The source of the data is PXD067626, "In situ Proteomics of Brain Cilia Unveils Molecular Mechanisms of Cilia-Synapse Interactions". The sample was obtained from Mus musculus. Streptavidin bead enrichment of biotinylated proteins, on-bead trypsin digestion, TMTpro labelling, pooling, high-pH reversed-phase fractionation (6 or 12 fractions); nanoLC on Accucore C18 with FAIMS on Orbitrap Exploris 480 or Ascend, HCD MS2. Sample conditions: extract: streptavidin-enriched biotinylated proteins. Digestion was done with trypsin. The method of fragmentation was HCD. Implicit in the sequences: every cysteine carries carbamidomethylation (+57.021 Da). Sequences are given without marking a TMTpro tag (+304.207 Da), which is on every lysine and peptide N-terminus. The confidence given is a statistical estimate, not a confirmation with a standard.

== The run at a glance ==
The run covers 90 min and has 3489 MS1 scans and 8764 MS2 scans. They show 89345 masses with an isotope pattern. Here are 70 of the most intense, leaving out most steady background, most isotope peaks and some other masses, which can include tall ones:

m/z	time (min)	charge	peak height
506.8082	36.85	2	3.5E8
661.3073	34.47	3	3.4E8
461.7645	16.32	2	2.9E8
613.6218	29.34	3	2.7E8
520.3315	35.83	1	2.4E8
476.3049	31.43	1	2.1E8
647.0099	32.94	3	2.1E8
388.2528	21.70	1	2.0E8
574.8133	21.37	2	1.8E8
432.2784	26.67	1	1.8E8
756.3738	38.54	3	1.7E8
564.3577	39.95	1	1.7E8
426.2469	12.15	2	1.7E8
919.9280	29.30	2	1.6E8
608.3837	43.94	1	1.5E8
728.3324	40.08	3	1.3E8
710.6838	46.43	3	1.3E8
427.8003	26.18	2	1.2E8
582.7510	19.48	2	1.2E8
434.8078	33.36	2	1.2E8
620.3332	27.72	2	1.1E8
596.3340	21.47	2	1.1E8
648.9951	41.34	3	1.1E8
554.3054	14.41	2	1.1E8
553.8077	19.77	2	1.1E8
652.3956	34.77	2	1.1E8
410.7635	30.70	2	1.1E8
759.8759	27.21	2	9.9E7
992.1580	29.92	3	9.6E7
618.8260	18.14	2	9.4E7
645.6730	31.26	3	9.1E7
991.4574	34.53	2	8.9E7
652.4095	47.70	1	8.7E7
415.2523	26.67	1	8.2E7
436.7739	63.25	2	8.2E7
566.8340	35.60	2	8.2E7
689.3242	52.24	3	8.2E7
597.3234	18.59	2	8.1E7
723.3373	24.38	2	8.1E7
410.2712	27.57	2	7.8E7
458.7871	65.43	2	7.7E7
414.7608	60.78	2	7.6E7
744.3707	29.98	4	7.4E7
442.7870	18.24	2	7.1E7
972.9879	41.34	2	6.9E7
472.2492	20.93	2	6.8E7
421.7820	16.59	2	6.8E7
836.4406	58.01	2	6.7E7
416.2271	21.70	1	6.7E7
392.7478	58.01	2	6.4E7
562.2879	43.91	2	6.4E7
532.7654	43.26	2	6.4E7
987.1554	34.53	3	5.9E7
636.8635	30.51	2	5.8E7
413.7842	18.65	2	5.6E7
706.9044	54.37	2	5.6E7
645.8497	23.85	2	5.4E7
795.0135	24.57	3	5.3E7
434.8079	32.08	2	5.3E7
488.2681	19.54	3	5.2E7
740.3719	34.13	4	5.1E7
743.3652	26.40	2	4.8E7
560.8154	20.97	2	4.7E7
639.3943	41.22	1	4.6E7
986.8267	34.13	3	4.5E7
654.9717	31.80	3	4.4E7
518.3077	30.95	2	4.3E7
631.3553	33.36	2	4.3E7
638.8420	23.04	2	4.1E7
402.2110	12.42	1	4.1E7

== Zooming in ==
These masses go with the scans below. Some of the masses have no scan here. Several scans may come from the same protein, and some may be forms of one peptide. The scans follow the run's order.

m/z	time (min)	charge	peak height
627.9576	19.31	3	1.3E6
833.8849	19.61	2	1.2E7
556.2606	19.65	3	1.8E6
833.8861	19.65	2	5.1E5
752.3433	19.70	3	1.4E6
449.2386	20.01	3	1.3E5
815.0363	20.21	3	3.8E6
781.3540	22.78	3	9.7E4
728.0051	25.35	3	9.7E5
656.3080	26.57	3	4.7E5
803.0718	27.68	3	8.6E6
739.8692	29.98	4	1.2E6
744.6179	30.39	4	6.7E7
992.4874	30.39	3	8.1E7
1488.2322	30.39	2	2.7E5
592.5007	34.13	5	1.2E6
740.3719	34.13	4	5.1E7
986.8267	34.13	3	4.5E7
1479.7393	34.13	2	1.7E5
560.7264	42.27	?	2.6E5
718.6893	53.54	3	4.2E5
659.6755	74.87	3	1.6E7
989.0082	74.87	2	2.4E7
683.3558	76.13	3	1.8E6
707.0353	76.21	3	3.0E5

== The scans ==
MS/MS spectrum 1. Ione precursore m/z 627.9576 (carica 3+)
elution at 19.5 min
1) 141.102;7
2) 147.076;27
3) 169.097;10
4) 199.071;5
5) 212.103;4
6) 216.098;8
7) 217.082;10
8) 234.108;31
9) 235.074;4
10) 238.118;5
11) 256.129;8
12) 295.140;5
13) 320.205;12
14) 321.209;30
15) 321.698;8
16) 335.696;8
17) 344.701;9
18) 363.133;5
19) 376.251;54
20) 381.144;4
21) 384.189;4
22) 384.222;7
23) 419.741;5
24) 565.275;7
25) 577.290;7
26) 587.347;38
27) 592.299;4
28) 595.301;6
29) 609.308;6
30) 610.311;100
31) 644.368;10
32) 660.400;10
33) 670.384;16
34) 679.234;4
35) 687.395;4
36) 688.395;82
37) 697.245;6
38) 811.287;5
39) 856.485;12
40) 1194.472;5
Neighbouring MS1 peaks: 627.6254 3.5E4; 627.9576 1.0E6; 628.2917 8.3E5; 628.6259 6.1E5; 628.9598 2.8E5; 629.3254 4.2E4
Possible identities:
  APNTPASGANGDGSM(+15.99)SQ - high, 99%
What each peak is:
1) 141.102;7 <PA-CO internal>
2) 147.076;27 <y1>
3) 169.097;10 <PA internal>
4) 199.071;5 <?>
5) 212.103;4 <PN internal>
6) 216.098;8 <y2-H2O>
7) 217.082;10 <y2-NH3>
8) 234.108;31 <y2>
9) 235.074;4 <SM(+15.99) internal>
10) 238.118;5 <PAS-H2O internal>
11) 256.129;8 <PAS internal>
12) 295.140;5 <?>
13) 320.205;12 <?>
14) 321.209;30 <?>
15) 321.698;8 <?>
16) 335.696;8 <?>
17) 344.701;9 <?>
18) 363.133;5 <y3-H2O>
19) 376.251;54 <b1>
20) 381.144;4 <y3>
21) 384.189;4 <NTPA internal>
22) 384.222;7 <?>
23) 419.741;5 <?>
24) 565.275;7 <?>
25) 577.290;7 <?>
26) 587.347;38 <b3>
27) 592.299;4 <?>
28) 595.301;6 <?>
29) 609.308;6 <?>
30) 610.311;100 <?>
31) 644.368;10 <?>
32) 660.400;10 <a4>
33) 670.384;16 <b4-H2O>
34) 679.234;4 <y7-H2O>
35) 687.395;4 <?>
36) 688.395;82 <b4>
37) 697.245;6 <y7>
38) 811.287;5 <y8>
39) 856.485;12 <b6>
40) 1194.472;5 <y13>

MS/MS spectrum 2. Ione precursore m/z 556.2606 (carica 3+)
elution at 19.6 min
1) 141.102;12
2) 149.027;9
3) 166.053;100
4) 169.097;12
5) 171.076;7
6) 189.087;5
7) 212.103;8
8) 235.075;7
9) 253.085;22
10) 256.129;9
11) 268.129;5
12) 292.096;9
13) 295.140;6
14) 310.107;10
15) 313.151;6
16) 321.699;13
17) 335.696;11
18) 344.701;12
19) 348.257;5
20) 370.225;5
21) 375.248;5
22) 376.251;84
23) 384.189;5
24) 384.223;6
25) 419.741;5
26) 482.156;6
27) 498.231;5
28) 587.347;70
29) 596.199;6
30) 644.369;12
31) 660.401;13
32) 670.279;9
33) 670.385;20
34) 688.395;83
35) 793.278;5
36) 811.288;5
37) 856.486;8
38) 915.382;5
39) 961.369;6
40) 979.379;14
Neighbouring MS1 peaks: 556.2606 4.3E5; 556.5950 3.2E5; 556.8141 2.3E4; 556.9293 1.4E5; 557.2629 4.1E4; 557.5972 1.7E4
Relative to scan 1, the neutral mass is about 215.09 Da lighter. Shared peaks include scan 1's b1, b3, b4 and b6. Moved by the same mass: scan 1's y3 to 166.053 (y1 here), y7 to 482.156 (y5 here), y8 to 596.199 (y6 here), y13 to 979.379 (y11 here).
Possible identities:
  APNTPASGANGDGSM(+15.99) - high, 99%
What each peak is:
1) 141.102;12 <PA-CO internal>
2) 149.027;9 <?>
3) 166.053;100 <y1>
4) 169.097;12 <PA internal>
5) 171.076;7 <?>
6) 189.087;5 <y2-CH4SO>
7) 212.103;8 <PN internal>
8) 235.075;7 <y2-H2O>
9) 253.085;22 <y2>
10) 256.129;9 <PAS internal>
11) 268.129;5 <?>
12) 292.096;9 <y3-H2O>
13) 295.140;6 <PNT-H2O internal>
14) 310.107;10 <y3>
15) 313.151;6 <PNT internal>
16) 321.699;13 <?>
17) 335.696;11 <?>
18) 344.701;12 <?>
19) 348.257;5 <a1>
20) 370.225;5 <?>
21) 375.248;5 <?>
22) 376.251;84 <b1>
23) 384.189;5 <NTPA internal>
24) 384.223;6 <?>
25) 419.741;5 <?>
26) 482.156;6 <y5>
27) 498.231;5 <PASGAN internal>
28) 587.347;70 <b3>
29) 596.199;6 <y6>
30) 644.369;12 <?>
31) 660.401;13 <a4>
32) 670.279;9 <?>
33) 670.385;20 <b4-H2O>
34) 688.395;83 <b4>
35) 793.278;5 <y9-H2O>
36) 811.288;5 <y9>
37) 856.486;8 <b6>
38) 915.382;5 <y11-CH4SO>
39) 961.369;6 <y11-H2O>
40) 979.379;14 <y11>

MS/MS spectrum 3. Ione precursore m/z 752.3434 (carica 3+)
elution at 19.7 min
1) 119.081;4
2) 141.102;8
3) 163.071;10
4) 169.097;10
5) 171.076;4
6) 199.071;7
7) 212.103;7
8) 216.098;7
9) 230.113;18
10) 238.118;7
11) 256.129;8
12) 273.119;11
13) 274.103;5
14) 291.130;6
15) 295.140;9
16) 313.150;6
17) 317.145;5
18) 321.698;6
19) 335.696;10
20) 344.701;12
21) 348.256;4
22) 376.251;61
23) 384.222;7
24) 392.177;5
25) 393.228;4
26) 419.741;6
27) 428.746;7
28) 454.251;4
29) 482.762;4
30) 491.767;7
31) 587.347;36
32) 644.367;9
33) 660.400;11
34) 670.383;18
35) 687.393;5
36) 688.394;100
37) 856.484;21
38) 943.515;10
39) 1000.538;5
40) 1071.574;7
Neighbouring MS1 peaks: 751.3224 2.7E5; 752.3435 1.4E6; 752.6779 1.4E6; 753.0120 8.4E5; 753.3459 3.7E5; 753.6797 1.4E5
Compared with scan 1, the neutral mass is about 373.16 Da heavier. Recurring here: that scan's b1, b3, b4 and b6.
Possible identities:
  APNTPASGANGDGSM(+15.99)SQTQSG - high, 99%
What each peak is:
1) 119.081;4 <?>
2) 141.102;8 <PA-CO internal>
3) 163.071;10 <y2>
4) 169.097;10 <PA internal>
5) 171.076;4 <?>
6) 199.071;7 <?>
7) 212.103;7 <PN internal>
8) 216.098;7 <NT internal>
9) 230.113;18 <QT internal>
10) 238.118;7 <PAS-H2O internal>
11) 256.129;8 <PAS internal>
12) 273.119;11 <y3-H2O>
13) 274.103;5 <y3-NH3>
14) 291.130;6 <y3>
15) 295.140;9 <PNT-H2O internal>
16) 313.150;6 <PNT internal>
17) 317.145;5 <SQT internal>
18) 321.698;6 <?>
19) 335.696;10 <?>
20) 344.701;12 <?>
21) 348.256;4 <a1>
22) 376.251;61 <b1>
23) 384.222;7 <?>
24) 392.177;5 <y4>
25) 393.228;4 <?>
26) 419.741;6 <?>
27) 428.746;7 <?>
28) 454.251;4 <?>
29) 482.762;4 <?>
30) 491.767;7 <?>
31) 587.347;36 <b3>
32) 644.367;9 <?>
33) 660.400;11 <a4>
34) 670.383;18 <b4-H2O>
35) 687.393;5 <?>
36) 688.394;100 <b4>
37) 856.484;21 <b6>
38) 943.515;10 <b7>
39) 1000.538;5 <b8>
40) 1071.574;7 <b9>

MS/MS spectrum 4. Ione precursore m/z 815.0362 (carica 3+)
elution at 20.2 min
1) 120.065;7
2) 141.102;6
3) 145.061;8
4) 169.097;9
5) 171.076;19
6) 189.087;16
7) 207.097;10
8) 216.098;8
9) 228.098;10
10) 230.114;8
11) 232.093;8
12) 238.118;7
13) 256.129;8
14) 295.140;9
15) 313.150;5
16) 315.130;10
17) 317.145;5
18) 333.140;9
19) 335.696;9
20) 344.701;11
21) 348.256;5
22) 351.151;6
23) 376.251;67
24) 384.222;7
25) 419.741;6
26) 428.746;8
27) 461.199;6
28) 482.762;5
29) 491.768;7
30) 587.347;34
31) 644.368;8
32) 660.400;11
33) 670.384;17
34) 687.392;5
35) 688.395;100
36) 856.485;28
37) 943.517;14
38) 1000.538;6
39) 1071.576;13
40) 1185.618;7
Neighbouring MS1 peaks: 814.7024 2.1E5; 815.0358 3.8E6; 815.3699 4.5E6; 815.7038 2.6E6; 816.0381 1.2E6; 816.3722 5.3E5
Against scan 3, the neutral mass is about 188.08 Da heavier. Recurring here: that scan's b1, b3, b4, b6, b7, b8 and b9. Moved by the same mass: scan 3's y2 to 351.151 (y4 here).
Possible identities:
  APNTPASGANGDGSM(+15.99)SQTQSGST - high, 99%
What each peak is:
1) 120.065;7 <y1>
2) 141.102;6 <PA-CO internal>
3) 145.061;8 <SG internal>
4) 169.097;9 <PA internal>
5) 171.076;19 <?>
6) 189.087;16 <y2-H2O>
7) 207.097;10 <y2>
8) 216.098;8 <NT internal>
9) 228.098;10 <?>
10) 230.114;8 <QT internal>
11) 232.093;8 <SGS internal>
12) 238.118;7 <PAS-H2O internal>
13) 256.129;8 <PAS internal>
14) 295.140;9 <PNT-H2O internal>
15) 313.150;5 <PNT internal>
16) 315.130;10 <?>
17) 317.145;5 <SQT internal>
18) 333.140;9 <y4-H2O>
19) 335.696;9 <?>
20) 344.701;11 <?>
21) 348.256;5 <a1>
22) 351.151;6 <y4>
23) 376.251;67 <b1>
24) 384.222;7 <?>
25) 419.741;6 <?>
26) 428.746;8 <?>
27) 461.199;6 <y5-H2O>
28) 482.762;5 <?>
29) 491.768;7 <?>
30) 587.347;34 <b3>
31) 644.368;8 <?>
32) 660.400;11 <a4>
33) 670.384;17 <b4-H2O>
34) 687.392;5 <?>
35) 688.395;100 <b4>
36) 856.485;28 <b6>
37) 943.517;14 <b7>
38) 1000.538;6 <b8>
39) 1071.576;13 <b9>
40) 1185.618;7 <b10>

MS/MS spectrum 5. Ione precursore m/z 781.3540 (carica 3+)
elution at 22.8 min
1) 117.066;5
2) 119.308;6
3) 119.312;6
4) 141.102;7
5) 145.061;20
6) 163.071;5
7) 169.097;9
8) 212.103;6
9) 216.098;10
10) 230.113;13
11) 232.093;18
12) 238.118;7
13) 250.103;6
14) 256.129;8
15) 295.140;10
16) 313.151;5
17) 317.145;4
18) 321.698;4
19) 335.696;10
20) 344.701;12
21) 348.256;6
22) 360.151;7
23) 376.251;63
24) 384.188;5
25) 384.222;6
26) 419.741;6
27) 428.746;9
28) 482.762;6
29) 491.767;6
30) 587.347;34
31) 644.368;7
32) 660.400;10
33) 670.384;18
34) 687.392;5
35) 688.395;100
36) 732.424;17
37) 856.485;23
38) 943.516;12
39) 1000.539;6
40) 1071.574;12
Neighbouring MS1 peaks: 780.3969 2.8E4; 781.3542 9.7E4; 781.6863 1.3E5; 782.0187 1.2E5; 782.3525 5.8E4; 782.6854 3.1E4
Relative to scan 3, the neutral mass is about 87.03 Da heavier. Recurring here: scan 3's b1, b3, b4, b6, b7, b8 and b9. Shifted by that mass: scan 3's y2 to 250.103 (y3 here).
Possible identities:
  APNTPASGANGDGSM(+15.99)SQTQSGS - fairly high, 90%
What each peak is:
1) 117.066;5 <?>
2) 119.308;6 <?>
3) 119.312;6 <?>
4) 141.102;7 <PA-CO internal>
5) 145.061;20 <y2-H2O>
6) 163.071;5 <y2>
7) 169.097;9 <PA internal>
8) 212.103;6 <PN internal>
9) 216.098;10 <NT internal>
10) 230.113;13 <QT internal>
11) 232.093;18 <y3-H2O>
12) 238.118;7 <PAS-H2O internal>
13) 250.103;6 <y3>
14) 256.129;8 <PAS internal>
15) 295.140;10 <PNT-H2O internal>
16) 313.151;5 <PNT internal>
17) 317.145;4 <SQT internal>
18) 321.698;4 <?>
19) 335.696;10 <?>
20) 344.701;12 <?>
21) 348.256;6 <a1>
22) 360.151;7 <y4-H2O>
23) 376.251;63 <b1>
24) 384.188;5 <NTPA internal>
25) 384.222;6 <?>
26) 419.741;6 <?>
27) 428.746;9 <?>
28) 482.762;6 <?>
29) 491.767;6 <?>
30) 587.347;34 <b3>
31) 644.368;7 <?>
32) 660.400;10 <a4>
33) 670.384;18 <b4-H2O>
34) 687.392;5 <?>
35) 688.395;100 <b4>
36) 732.424;17 <?>
37) 856.485;23 <b6>
38) 943.516;12 <b7>
39) 1000.539;6 <b8>
40) 1071.574;12 <b9>

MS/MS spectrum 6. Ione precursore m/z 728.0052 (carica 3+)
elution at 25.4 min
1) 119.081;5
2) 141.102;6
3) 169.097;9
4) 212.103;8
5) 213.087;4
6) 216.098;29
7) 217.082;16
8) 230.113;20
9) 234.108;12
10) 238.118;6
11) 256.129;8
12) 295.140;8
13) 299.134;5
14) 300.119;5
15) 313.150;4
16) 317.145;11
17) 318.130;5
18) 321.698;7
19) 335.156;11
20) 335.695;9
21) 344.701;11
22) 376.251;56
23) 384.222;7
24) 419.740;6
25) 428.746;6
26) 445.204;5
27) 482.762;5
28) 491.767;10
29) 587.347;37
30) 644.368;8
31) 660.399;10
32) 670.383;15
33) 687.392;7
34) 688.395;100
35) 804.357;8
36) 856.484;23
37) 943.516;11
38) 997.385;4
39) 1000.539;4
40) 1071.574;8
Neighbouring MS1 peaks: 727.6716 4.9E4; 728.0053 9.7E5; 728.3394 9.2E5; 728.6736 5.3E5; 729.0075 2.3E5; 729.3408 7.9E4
Against scan 3, the neutral mass is about 73.01 Da lighter. The peaks in common include scan 3's b1, b3, b4, b6, b7, b8 and b9.
Possible identities:
  APNTPASGANGDGSMSQTQS - high, 99%
What each peak is:
1) 119.081;5 <?>
2) 141.102;6 <PA-CO internal>
3) 169.097;9 <PA internal>
4) 212.103;8 <PN internal>
5) 213.087;4 <?>
6) 216.098;29 <y2-H2O>
7) 217.082;16 <y2-NH3>
8) 230.113;20 <QT internal>
9) 234.108;12 <y2>
10) 238.118;6 <PAS-H2O internal>
11) 256.129;8 <PAS internal>
12) 295.140;8 <PNT-H2O internal>
13) 299.134;5 <?>
14) 300.119;5 <?>
15) 313.150;4 <PNT internal>
16) 317.145;11 <y3-H2O>
17) 318.130;5 <y3-NH3>
18) 321.698;7 <?>
19) 335.156;11 <y3>
20) 335.695;9 <?>
21) 344.701;11 <?>
22) 376.251;56 <b1>
23) 384.222;7 <?>
24) 419.740;6 <?>
25) 428.746;6 <?>
26) 445.204;5 <y4-H2O>
27) 482.762;5 <?>
28) 491.767;10 <?>
29) 587.347;37 <b3>
30) 644.368;8 <?>
31) 660.399;10 <a4>
32) 670.383;15 <b4-H2O>
33) 687.392;7 <?>
34) 688.395;100 <b4>
35) 804.357;8 <?>
36) 856.484;23 <b6>
37) 943.516;11 <b7>
38) 997.385;4 <y10>
39) 1000.539;4 <b8>
40) 1071.574;8 <b9>

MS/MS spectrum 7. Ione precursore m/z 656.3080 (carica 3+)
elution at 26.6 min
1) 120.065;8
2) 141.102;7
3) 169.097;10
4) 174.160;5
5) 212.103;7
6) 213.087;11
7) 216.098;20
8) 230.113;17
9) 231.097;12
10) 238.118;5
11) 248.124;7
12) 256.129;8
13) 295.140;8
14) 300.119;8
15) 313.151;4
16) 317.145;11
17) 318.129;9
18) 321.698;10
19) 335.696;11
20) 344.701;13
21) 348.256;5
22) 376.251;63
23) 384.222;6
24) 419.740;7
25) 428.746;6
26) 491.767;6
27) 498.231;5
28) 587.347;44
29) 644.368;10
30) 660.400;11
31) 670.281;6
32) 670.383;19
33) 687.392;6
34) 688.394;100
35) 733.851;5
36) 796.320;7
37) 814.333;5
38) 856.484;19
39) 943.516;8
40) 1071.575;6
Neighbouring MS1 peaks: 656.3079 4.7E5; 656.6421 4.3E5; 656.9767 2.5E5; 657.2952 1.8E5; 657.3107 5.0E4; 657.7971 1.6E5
Relative to scan 6, the neutral mass is about 215.09 Da lighter. Shared peaks include that scan's b1, b3, b4, b6, b7 and b9. Moved by the same mass: scan 6's y3 to 120.065 (y1 here).
Possible identities:
  APNTPASGANGDGSMSQT - fairly high, 90%
What each peak is:
1) 120.065;8 <y1>
2) 141.102;7 <PA-CO internal>
3) 169.097;10 <PA internal>
4) 174.160;5 <?>
5) 212.103;7 <PN internal>
6) 213.087;11 <?>
7) 216.098;20 <NT internal>
8) 230.113;17 <y2-H2O>
9) 231.097;12 <y2-NH3>
10) 238.118;5 <PAS-H2O internal>
11) 248.124;7 <y2>
12) 256.129;8 <PAS internal>
13) 295.140;8 <PNT-H2O internal>
14) 300.119;8 <?>
15) 313.151;4 <PNT internal>
16) 317.145;11 <y3-H2O>
17) 318.129;9 <y3-NH3>
18) 321.698;10 <?>
19) 335.696;11 <?>
20) 344.701;13 <?>
21) 348.256;5 <a1>
22) 376.251;63 <b1>
23) 384.222;6 <?>
24) 419.740;7 <?>
25) 428.746;6 <?>
26) 491.767;6 <?>
27) 498.231;5 <PASGAN internal>
28) 587.347;44 <b3>
29) 644.368;10 <?>
30) 660.400;11 <a4>
31) 670.281;6 <?>
32) 670.383;19 <b4-H2O>
33) 687.392;6 <?>
34) 688.394;100 <b4>
35) 733.851;5 <?>
36) 796.320;7 <?>
37) 814.333;5 <?>
38) 856.484;19 <b6>
39) 943.516;8 <b7>
40) 1071.575;6 <b9>

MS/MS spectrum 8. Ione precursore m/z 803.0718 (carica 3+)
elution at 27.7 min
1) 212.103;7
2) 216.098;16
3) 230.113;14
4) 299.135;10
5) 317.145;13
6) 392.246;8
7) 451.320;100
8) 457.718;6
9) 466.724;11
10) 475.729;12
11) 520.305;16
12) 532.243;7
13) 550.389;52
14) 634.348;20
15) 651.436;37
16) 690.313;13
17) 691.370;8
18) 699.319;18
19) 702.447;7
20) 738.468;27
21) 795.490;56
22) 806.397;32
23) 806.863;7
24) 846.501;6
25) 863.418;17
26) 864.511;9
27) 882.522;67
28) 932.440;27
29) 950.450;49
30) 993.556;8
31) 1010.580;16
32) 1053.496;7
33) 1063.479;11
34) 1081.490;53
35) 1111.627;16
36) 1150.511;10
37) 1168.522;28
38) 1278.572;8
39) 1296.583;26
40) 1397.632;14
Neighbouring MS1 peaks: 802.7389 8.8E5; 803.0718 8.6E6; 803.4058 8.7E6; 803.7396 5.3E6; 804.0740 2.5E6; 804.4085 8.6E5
Possible identities:
  SGANGDGSMSQTQSGSTVK - high, 99%
What each peak is:
1) 212.103;7 <QT-H2O internal>
2) 216.098;16 <SQ internal>
3) 230.113;14 <QT internal>
4) 299.135;10 <SQT-H2O internal>
5) 317.145;13 <SQT internal>
6) 392.246;8 <b1>
7) 451.320;100 <y1>
8) 457.718;6 <?>
9) 466.724;11 <?>
10) 475.729;12 <?>
11) 520.305;16 <b3>
12) 532.243;7 <?>
13) 550.389;52 <y2>
14) 634.348;20 <b4>
15) 651.436;37 <y3>
16) 690.313;13 <?>
17) 691.370;8 <b5>
18) 699.319;18 <?>
19) 702.447;7 <?>
20) 738.468;27 <y4>
21) 795.490;56 <y5>
22) 806.397;32 <b6>
23) 806.863;7 <?>
24) 846.501;6 <?>
25) 863.418;17 <b7>
26) 864.511;9 <y6-H2O>
27) 882.522;67 <y6>
28) 932.440;27 <b8-H2O>
29) 950.450;49 <b8>
30) 993.556;8 <y7-NH3>
31) 1010.580;16 <y7>
32) 1053.496;7 <a9>
33) 1063.479;11 <b9-H2O>
34) 1081.490;53 <b9>
35) 1111.627;16 <y8>
36) 1150.511;10 <b10-H2O>
37) 1168.522;28 <b10>
38) 1278.572;8 <b11-H2O>
39) 1296.583;26 <b11>
40) 1397.632;14 <b12>

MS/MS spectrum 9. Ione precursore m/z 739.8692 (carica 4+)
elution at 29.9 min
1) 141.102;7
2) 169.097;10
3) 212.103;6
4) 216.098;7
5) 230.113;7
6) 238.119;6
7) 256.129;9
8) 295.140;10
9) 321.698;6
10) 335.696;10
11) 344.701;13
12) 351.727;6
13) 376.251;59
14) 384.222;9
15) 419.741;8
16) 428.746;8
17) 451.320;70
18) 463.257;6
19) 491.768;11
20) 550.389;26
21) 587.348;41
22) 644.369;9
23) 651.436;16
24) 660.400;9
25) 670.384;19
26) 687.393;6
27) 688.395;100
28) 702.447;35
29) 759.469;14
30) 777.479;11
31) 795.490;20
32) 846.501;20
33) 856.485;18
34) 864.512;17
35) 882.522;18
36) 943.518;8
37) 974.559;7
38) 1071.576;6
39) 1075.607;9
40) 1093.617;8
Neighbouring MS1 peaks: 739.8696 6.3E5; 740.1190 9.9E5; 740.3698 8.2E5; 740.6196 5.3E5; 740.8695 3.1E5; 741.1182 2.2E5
Possible identities: unassigned

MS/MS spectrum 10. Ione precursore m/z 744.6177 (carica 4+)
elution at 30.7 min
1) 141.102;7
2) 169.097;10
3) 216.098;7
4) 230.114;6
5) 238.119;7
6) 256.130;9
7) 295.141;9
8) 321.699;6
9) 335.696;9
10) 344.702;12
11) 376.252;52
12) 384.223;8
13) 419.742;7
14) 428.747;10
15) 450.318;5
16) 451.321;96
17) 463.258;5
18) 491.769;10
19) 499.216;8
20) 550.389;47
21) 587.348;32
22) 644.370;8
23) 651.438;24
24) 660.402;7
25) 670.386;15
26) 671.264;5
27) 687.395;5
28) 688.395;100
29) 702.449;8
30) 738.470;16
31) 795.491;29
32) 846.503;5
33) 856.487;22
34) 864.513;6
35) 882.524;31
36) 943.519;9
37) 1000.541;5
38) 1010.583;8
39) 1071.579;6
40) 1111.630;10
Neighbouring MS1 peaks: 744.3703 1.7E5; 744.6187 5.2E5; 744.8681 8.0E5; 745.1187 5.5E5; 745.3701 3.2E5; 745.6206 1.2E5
Against scan 4, the neutral mass is about 532.35 Da heavier. Shared peaks include that scan's b1, b3, b4, b6, b7, b8 and b9.
Possible identities:
  APNTPASGAN(+0.98)GDGSM(+15.99)SQTQSGSTVK - fairly high, 85%
What each peak is:
1) 141.102;7 <PA-CO internal>
2) 169.097;10 <PA internal>
3) 216.098;7 <NT internal>
4) 230.114;6 <QT internal>
5) 238.119;7 <PAS-H2O internal>
6) 256.130;9 <PAS internal>
7) 295.141;9 <?>
8) 321.699;6 <?>
9) 335.696;9 <?>
10) 344.702;12 <?>
11) 376.252;52 <b1>
12) 384.223;8 <?>
13) 419.742;7 <?>
14) 428.747;10 <?>
15) 450.318;5 <?>
16) 451.321;96 <y1>
17) 463.258;5 <?>
18) 491.769;10 <?>
19) 499.216;8 <PASGAN(+0.98) internal>
20) 550.389;47 <y2>
21) 587.348;32 <b3>
22) 644.370;8 <?>
23) 651.438;24 <y3>
24) 660.402;7 <a4>
25) 670.386;15 <b4-H2O>
26) 671.264;5 <?>
27) 687.395;5 <?>
28) 688.395;100 <b4>
29) 702.449;8 <?>
30) 738.470;16 <y4>
31) 795.491;29 <y5>
32) 846.503;5 <?>
33) 856.487;22 <b6>
34) 864.513;6 <y6-H2O>
35) 882.524;31 <y6>
36) 943.519;9 <b7>
37) 1000.541;5 <b8>
38) 1010.583;8 <y7>
39) 1071.579;6 <b9>
40) 1111.630;10 <y8>

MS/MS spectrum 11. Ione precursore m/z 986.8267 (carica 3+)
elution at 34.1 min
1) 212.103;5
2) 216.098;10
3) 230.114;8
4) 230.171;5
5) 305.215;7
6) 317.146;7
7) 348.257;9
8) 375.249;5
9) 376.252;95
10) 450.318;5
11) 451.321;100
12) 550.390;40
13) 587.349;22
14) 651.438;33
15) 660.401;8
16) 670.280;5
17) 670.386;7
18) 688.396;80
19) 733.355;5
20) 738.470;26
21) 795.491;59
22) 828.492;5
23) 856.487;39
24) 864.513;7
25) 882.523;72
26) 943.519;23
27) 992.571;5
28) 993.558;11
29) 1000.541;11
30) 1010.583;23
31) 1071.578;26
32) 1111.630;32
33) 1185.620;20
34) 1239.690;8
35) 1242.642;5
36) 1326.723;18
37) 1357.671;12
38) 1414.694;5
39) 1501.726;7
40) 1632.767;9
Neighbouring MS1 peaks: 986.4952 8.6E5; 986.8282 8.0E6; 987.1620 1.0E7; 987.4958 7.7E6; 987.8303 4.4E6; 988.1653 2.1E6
Relative to scan 8, this peptide measures about 551.26 Da heavier. The peaks in common include that scan's y1, y2, y3, y4, y5, y6, y7 and y8. Moved by the same mass: scan 8's b1 to 943.519 (b7 here), b3 to 1071.578 (b9 here), b4 to 1185.620 (b10 here), b5 to 1242.642 (b11 here), b6 to 1357.671 (b12 here).
Possible identities:
  APNTPASGANGDGSMSQTQSGSTVK - high, 99%
What each peak is:
1) 212.103;5 <PN internal>
2) 216.098;10 <NT internal>
3) 230.114;8 <QT internal>
4) 230.171;5 <?>
5) 305.215;7 <whole tag>
6) 317.146;7 <SQT internal>
7) 348.257;9 <a1>
8) 375.249;5 <?>
9) 376.252;95 <b1>
10) 450.318;5 <?>
11) 451.321;100 <y1>
12) 550.390;40 <y2>
13) 587.349;22 <b3>
14) 651.438;33 <y3>
15) 660.401;8 <a4>
16) 670.280;5 <?>
17) 670.386;7 <b4-H2O>
18) 688.396;80 <b4>
19) 733.355;5 <?>
20) 738.470;26 <y4>
21) 795.491;59 <y5>
22) 828.492;5 <a6>
23) 856.487;39 <b6>
24) 864.513;7 <y6-H2O>
25) 882.523;72 <y6>
26) 943.519;23 <b7>
27) 992.571;5 <y7-H2O>
28) 993.558;11 <y7-NH3>
29) 1000.541;11 <b8>
30) 1010.583;23 <y7>
31) 1071.578;26 <b9>
32) 1111.630;32 <y8>
33) 1185.620;20 <b10>
34) 1239.690;8 <y9>
35) 1242.642;5 <b11>
36) 1326.723;18 <y10>
37) 1357.671;12 <b12>
38) 1414.694;5 <b13>
39) 1501.726;7 <b14>
40) 1632.767;9 <b15>

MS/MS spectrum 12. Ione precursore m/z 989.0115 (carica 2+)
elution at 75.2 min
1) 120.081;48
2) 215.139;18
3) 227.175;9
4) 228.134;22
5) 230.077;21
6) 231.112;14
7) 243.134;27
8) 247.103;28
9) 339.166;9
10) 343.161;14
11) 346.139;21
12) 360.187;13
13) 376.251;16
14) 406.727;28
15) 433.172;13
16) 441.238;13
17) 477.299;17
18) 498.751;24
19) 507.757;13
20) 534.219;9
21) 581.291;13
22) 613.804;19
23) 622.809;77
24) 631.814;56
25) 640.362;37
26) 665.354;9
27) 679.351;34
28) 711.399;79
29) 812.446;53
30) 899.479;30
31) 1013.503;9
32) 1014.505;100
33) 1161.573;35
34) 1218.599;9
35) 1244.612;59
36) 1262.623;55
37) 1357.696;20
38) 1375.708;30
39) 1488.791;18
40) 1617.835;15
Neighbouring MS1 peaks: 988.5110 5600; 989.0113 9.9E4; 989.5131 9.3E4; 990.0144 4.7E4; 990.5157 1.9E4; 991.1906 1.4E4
Possible identities:
  ATYATSDFTLLELNN - high, 99%
What each peak is:
1) 120.081;48 <F immonium>
2) 215.139;18 <TL internal>
3) 227.175;9 <LL internal>
4) 228.134;22 <LN internal>
5) 230.077;21 <y2-NH3>
6) 231.112;14 <?>
7) 243.134;27 <LE internal>
8) 247.103;28 <y2>
9) 339.166;9 <?>
10) 343.161;14 <y3-NH3>
11) 346.139;21 <?>
12) 360.187;13 <y3>
13) 376.251;16 <b1>
14) 406.727;28 <?>
15) 433.172;13 <?>
16) 441.238;13 <?>
17) 477.299;17 <b2>
18) 498.751;24 <?>
19) 507.757;13 <?>
20) 534.219;9 <?>
21) 581.291;13 <?>
22) 613.804;19 <?>
23) 622.809;77 <?>
24) 631.814;56 <?>
25) 640.362;37 <b3>
26) 665.354;9 <?>
27) 679.351;34 <?>
28) 711.399;79 <b4>
29) 812.446;53 <b5>
30) 899.479;30 <b6>
31) 1013.503;9 <?>
32) 1014.505;100 <b7>
33) 1161.573;35 <b8>
34) 1218.599;9 <?>
35) 1244.612;59 <b9-H2O>
36) 1262.623;55 <b9>
37) 1357.696;20 <b10-H2O>
38) 1375.708;30 <b10>
39) 1488.791;18 <b11>
40) 1617.835;15 <b12>

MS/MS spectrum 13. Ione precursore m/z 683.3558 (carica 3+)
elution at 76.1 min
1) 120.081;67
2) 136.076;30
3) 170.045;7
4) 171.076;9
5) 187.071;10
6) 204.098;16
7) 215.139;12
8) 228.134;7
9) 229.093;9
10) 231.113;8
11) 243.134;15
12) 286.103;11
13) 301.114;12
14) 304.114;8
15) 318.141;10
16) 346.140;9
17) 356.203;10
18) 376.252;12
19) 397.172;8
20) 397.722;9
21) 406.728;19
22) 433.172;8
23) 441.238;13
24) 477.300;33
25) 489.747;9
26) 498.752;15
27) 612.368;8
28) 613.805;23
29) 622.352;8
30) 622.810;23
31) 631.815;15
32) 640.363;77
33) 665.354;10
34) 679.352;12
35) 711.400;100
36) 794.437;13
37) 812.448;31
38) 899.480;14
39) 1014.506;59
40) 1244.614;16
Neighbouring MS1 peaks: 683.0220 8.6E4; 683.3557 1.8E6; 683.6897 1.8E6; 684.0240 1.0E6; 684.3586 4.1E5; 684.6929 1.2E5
Against scan 12, the neutral mass is about 71.04 Da heavier. The peaks in common include scan 12's b1, b2, b3, b4, b5, b6 and b7. Shifted by that mass: scan 12's y2 to 318.141 (y3 here).
Possible identities:
  ATYATSDFTLLELNNA - high, 99%
What each peak is:
1) 120.081;67 <F immonium>
2) 136.076;30 <Y immonium>
3) 170.045;7 <?>
4) 171.076;9 <?>
5) 187.071;10 <y2-NH3>
6) 204.098;16 <y2>
7) 215.139;12 <TL internal>
8) 228.134;7 <LN internal>
9) 229.093;9 <NN internal>
10) 231.113;8 <?>
11) 243.134;15 <LE internal>
12) 286.103;11 <TSD-H2O internal>
13) 301.114;12 <y3-NH3>
14) 304.114;8 <TSD internal>
15) 318.141;10 <y3>
16) 346.140;9 <?>
17) 356.203;10 <?>
18) 376.252;12 <b1>
19) 397.172;8 <?>
20) 397.722;9 <?>
21) 406.728;19 <?>
22) 433.172;8 <?>
23) 441.238;13 <?>
24) 477.300;33 <b2>
25) 489.747;9 <?>
26) 498.752;15 <?>
27) 612.368;8 <a3>
28) 613.805;23 <?>
29) 622.352;8 <b3-H2O>
30) 622.810;23 <?>
31) 631.815;15 <?>
32) 640.363;77 <b3>
33) 665.354;10 <?>
34) 679.352;12 <?>
35) 711.400;100 <b4>
36) 794.437;13 <b5-H2O>
37) 812.448;31 <b5>
38) 899.480;14 <b6>
39) 1014.506;59 <b7>
40) 1244.614;16 <b9-H2O>

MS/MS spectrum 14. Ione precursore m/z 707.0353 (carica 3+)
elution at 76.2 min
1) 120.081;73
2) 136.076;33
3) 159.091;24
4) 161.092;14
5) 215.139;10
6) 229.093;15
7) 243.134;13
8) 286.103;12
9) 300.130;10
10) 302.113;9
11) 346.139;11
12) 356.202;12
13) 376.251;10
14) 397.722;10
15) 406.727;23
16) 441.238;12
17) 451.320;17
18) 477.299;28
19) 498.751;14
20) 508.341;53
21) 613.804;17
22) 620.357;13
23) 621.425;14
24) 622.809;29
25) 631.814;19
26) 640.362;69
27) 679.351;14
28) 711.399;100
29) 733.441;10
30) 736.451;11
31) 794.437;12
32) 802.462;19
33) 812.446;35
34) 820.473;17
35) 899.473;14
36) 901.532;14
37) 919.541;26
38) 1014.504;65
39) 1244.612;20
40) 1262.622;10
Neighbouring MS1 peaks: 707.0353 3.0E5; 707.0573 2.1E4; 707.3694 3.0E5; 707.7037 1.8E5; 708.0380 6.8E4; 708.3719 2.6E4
Against scan 13, the neutral mass is about 71.04 Da heavier. Shared peaks include that scan's b1, b2, b3, b4, b5, b6 and b7.
Possible identities:
  ATYATSDFTLLELNNAA - high, 99%
What each peak is:
1) 120.081;73 <F immonium>
2) 136.076;33 <Y immonium>
3) 159.091;24 <?>
4) 161.092;14 <y2>
5) 215.139;10 <TL internal>
6) 229.093;15 <NN internal>
7) 243.134;13 <LE internal>
8) 286.103;12 <?>
9) 300.130;10 <NNA internal>
10) 302.113;9 <?>
11) 346.139;11 <?>
12) 356.202;12 <?>
13) 376.251;10 <b1>
14) 397.722;10 <?>
15) 406.727;23 <?>
16) 441.238;12 <?>
17) 451.320;17 <?>
18) 477.299;28 <b2>
19) 498.751;14 <?>
20) 508.341;53 <?>
21) 613.804;17 <?>
22) 620.357;13 <?>
23) 621.425;14 <?>
24) 622.809;29 <?>
25) 631.814;19 <?>
26) 640.362;69 <b3>
27) 679.351;14 <?>
28) 711.399;100 <b4>
29) 733.441;10 <?>
30) 736.451;11 <?>
31) 794.437;12 <b5-H2O>
32) 802.462;19 <?>
33) 812.446;35 <b5>
34) 820.473;17 <?>
35) 899.473;14 <b6>
36) 901.532;14 <?>
37) 919.541;26 <?>
38) 1014.504;65 <b7>
39) 1244.612;20 <b9-H2O>
40) 1262.622;10 <b9>

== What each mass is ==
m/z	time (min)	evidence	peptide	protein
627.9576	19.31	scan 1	APNTPASGANGDGSM(+15.99)SQ	Protease 1 (P15636) of Achromobacter lyticus, a contaminant
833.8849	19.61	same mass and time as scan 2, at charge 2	APNTPASGANGDGSM(+15.99)	Protease 1 (P15636) of Achromobacter lyticus, a contaminant
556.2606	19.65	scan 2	APNTPASGANGDGSM(+15.99)	Protease 1 (P15636) of Achromobacter lyticus, a contaminant
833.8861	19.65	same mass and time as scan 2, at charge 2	APNTPASGANGDGSM(+15.99)	Protease 1 (P15636) of Achromobacter lyticus, a contaminant
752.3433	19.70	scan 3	APNTPASGANGDGSM(+15.99)SQTQSG	Protease 1 (P15636) of Achromobacter lyticus, a contaminant
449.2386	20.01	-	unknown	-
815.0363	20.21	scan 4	APNTPASGANGDGSM(+15.99)SQTQSGST	Protease 1 (P15636) of Achromobacter lyticus, a contaminant
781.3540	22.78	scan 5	APNTPASGANGDGSM(+15.99)SQTQSGS	Protease 1 (P15636) of Achromobacter lyticus, a contaminant
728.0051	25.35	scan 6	APNTPASGANGDGSMSQTQS	Protease 1 (P15636) of Achromobacter lyticus, a contaminant
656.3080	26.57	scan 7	APNTPASGANGDGSMSQT	Protease 1 (P15636) of Achromobacter lyticus, a contaminant
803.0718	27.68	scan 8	SGANGDGSMSQTQSGSTVK	Protease 1 (P15636) of Achromobacter lyticus, a contaminant
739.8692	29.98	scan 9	unknown	-
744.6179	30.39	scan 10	APNTPASGAN(+0.98)GDGSM(+15.99)SQTQSGSTVK	Protease 1 (P15636) of Achromobacter lyticus, a contaminant
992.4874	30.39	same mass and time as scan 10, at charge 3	APNTPASGAN(+0.98)GDGSM(+15.99)SQTQSGSTVK	Protease 1 (P15636) of Achromobacter lyticus, a contaminant
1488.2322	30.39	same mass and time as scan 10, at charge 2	APNTPASGAN(+0.98)GDGSM(+15.99)SQTQSGSTVK	Protease 1 (P15636) of Achromobacter lyticus, a contaminant
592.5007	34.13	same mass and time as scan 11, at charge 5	APNTPASGANGDGSMSQTQSGSTVK	Protease 1 (P15636) of Achromobacter lyticus, a contaminant
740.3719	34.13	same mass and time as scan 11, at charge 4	APNTPASGANGDGSMSQTQSGSTVK	Protease 1 (P15636) of Achromobacter lyticus, a contaminant
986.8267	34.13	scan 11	APNTPASGANGDGSMSQTQSGSTVK	Protease 1 (P15636) of Achromobacter lyticus, a contaminant
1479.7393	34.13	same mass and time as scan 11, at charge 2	APNTPASGANGDGSMSQTQSGSTVK	Protease 1 (P15636) of Achromobacter lyticus, a contaminant
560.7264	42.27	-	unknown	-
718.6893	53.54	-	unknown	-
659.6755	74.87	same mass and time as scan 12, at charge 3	ATYATSDFTLLELNN	Protease 1 (P15636) of Achromobacter lyticus, a contaminant
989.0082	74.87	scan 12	ATYATSDFTLLELNN	Protease 1 (P15636) of Achromobacter lyticus, a contaminant
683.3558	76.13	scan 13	ATYATSDFTLLELNNA	Protease 1 (P15636) of Achromobacter lyticus, a contaminant
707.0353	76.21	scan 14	ATYATSDFTLLELNNAA	Protease 1 (P15636) of Achromobacter lyticus, a contaminant

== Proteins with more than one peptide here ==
- Scans 1, 2, 3, 4, 5, 6, 7, 8, 10, 11, 12, 13 and 14: 12 peptides of Protease 1 (P15636, Achromobacter lyticus), a common contaminant. These scans cover residues 287-328 of its 653 residues.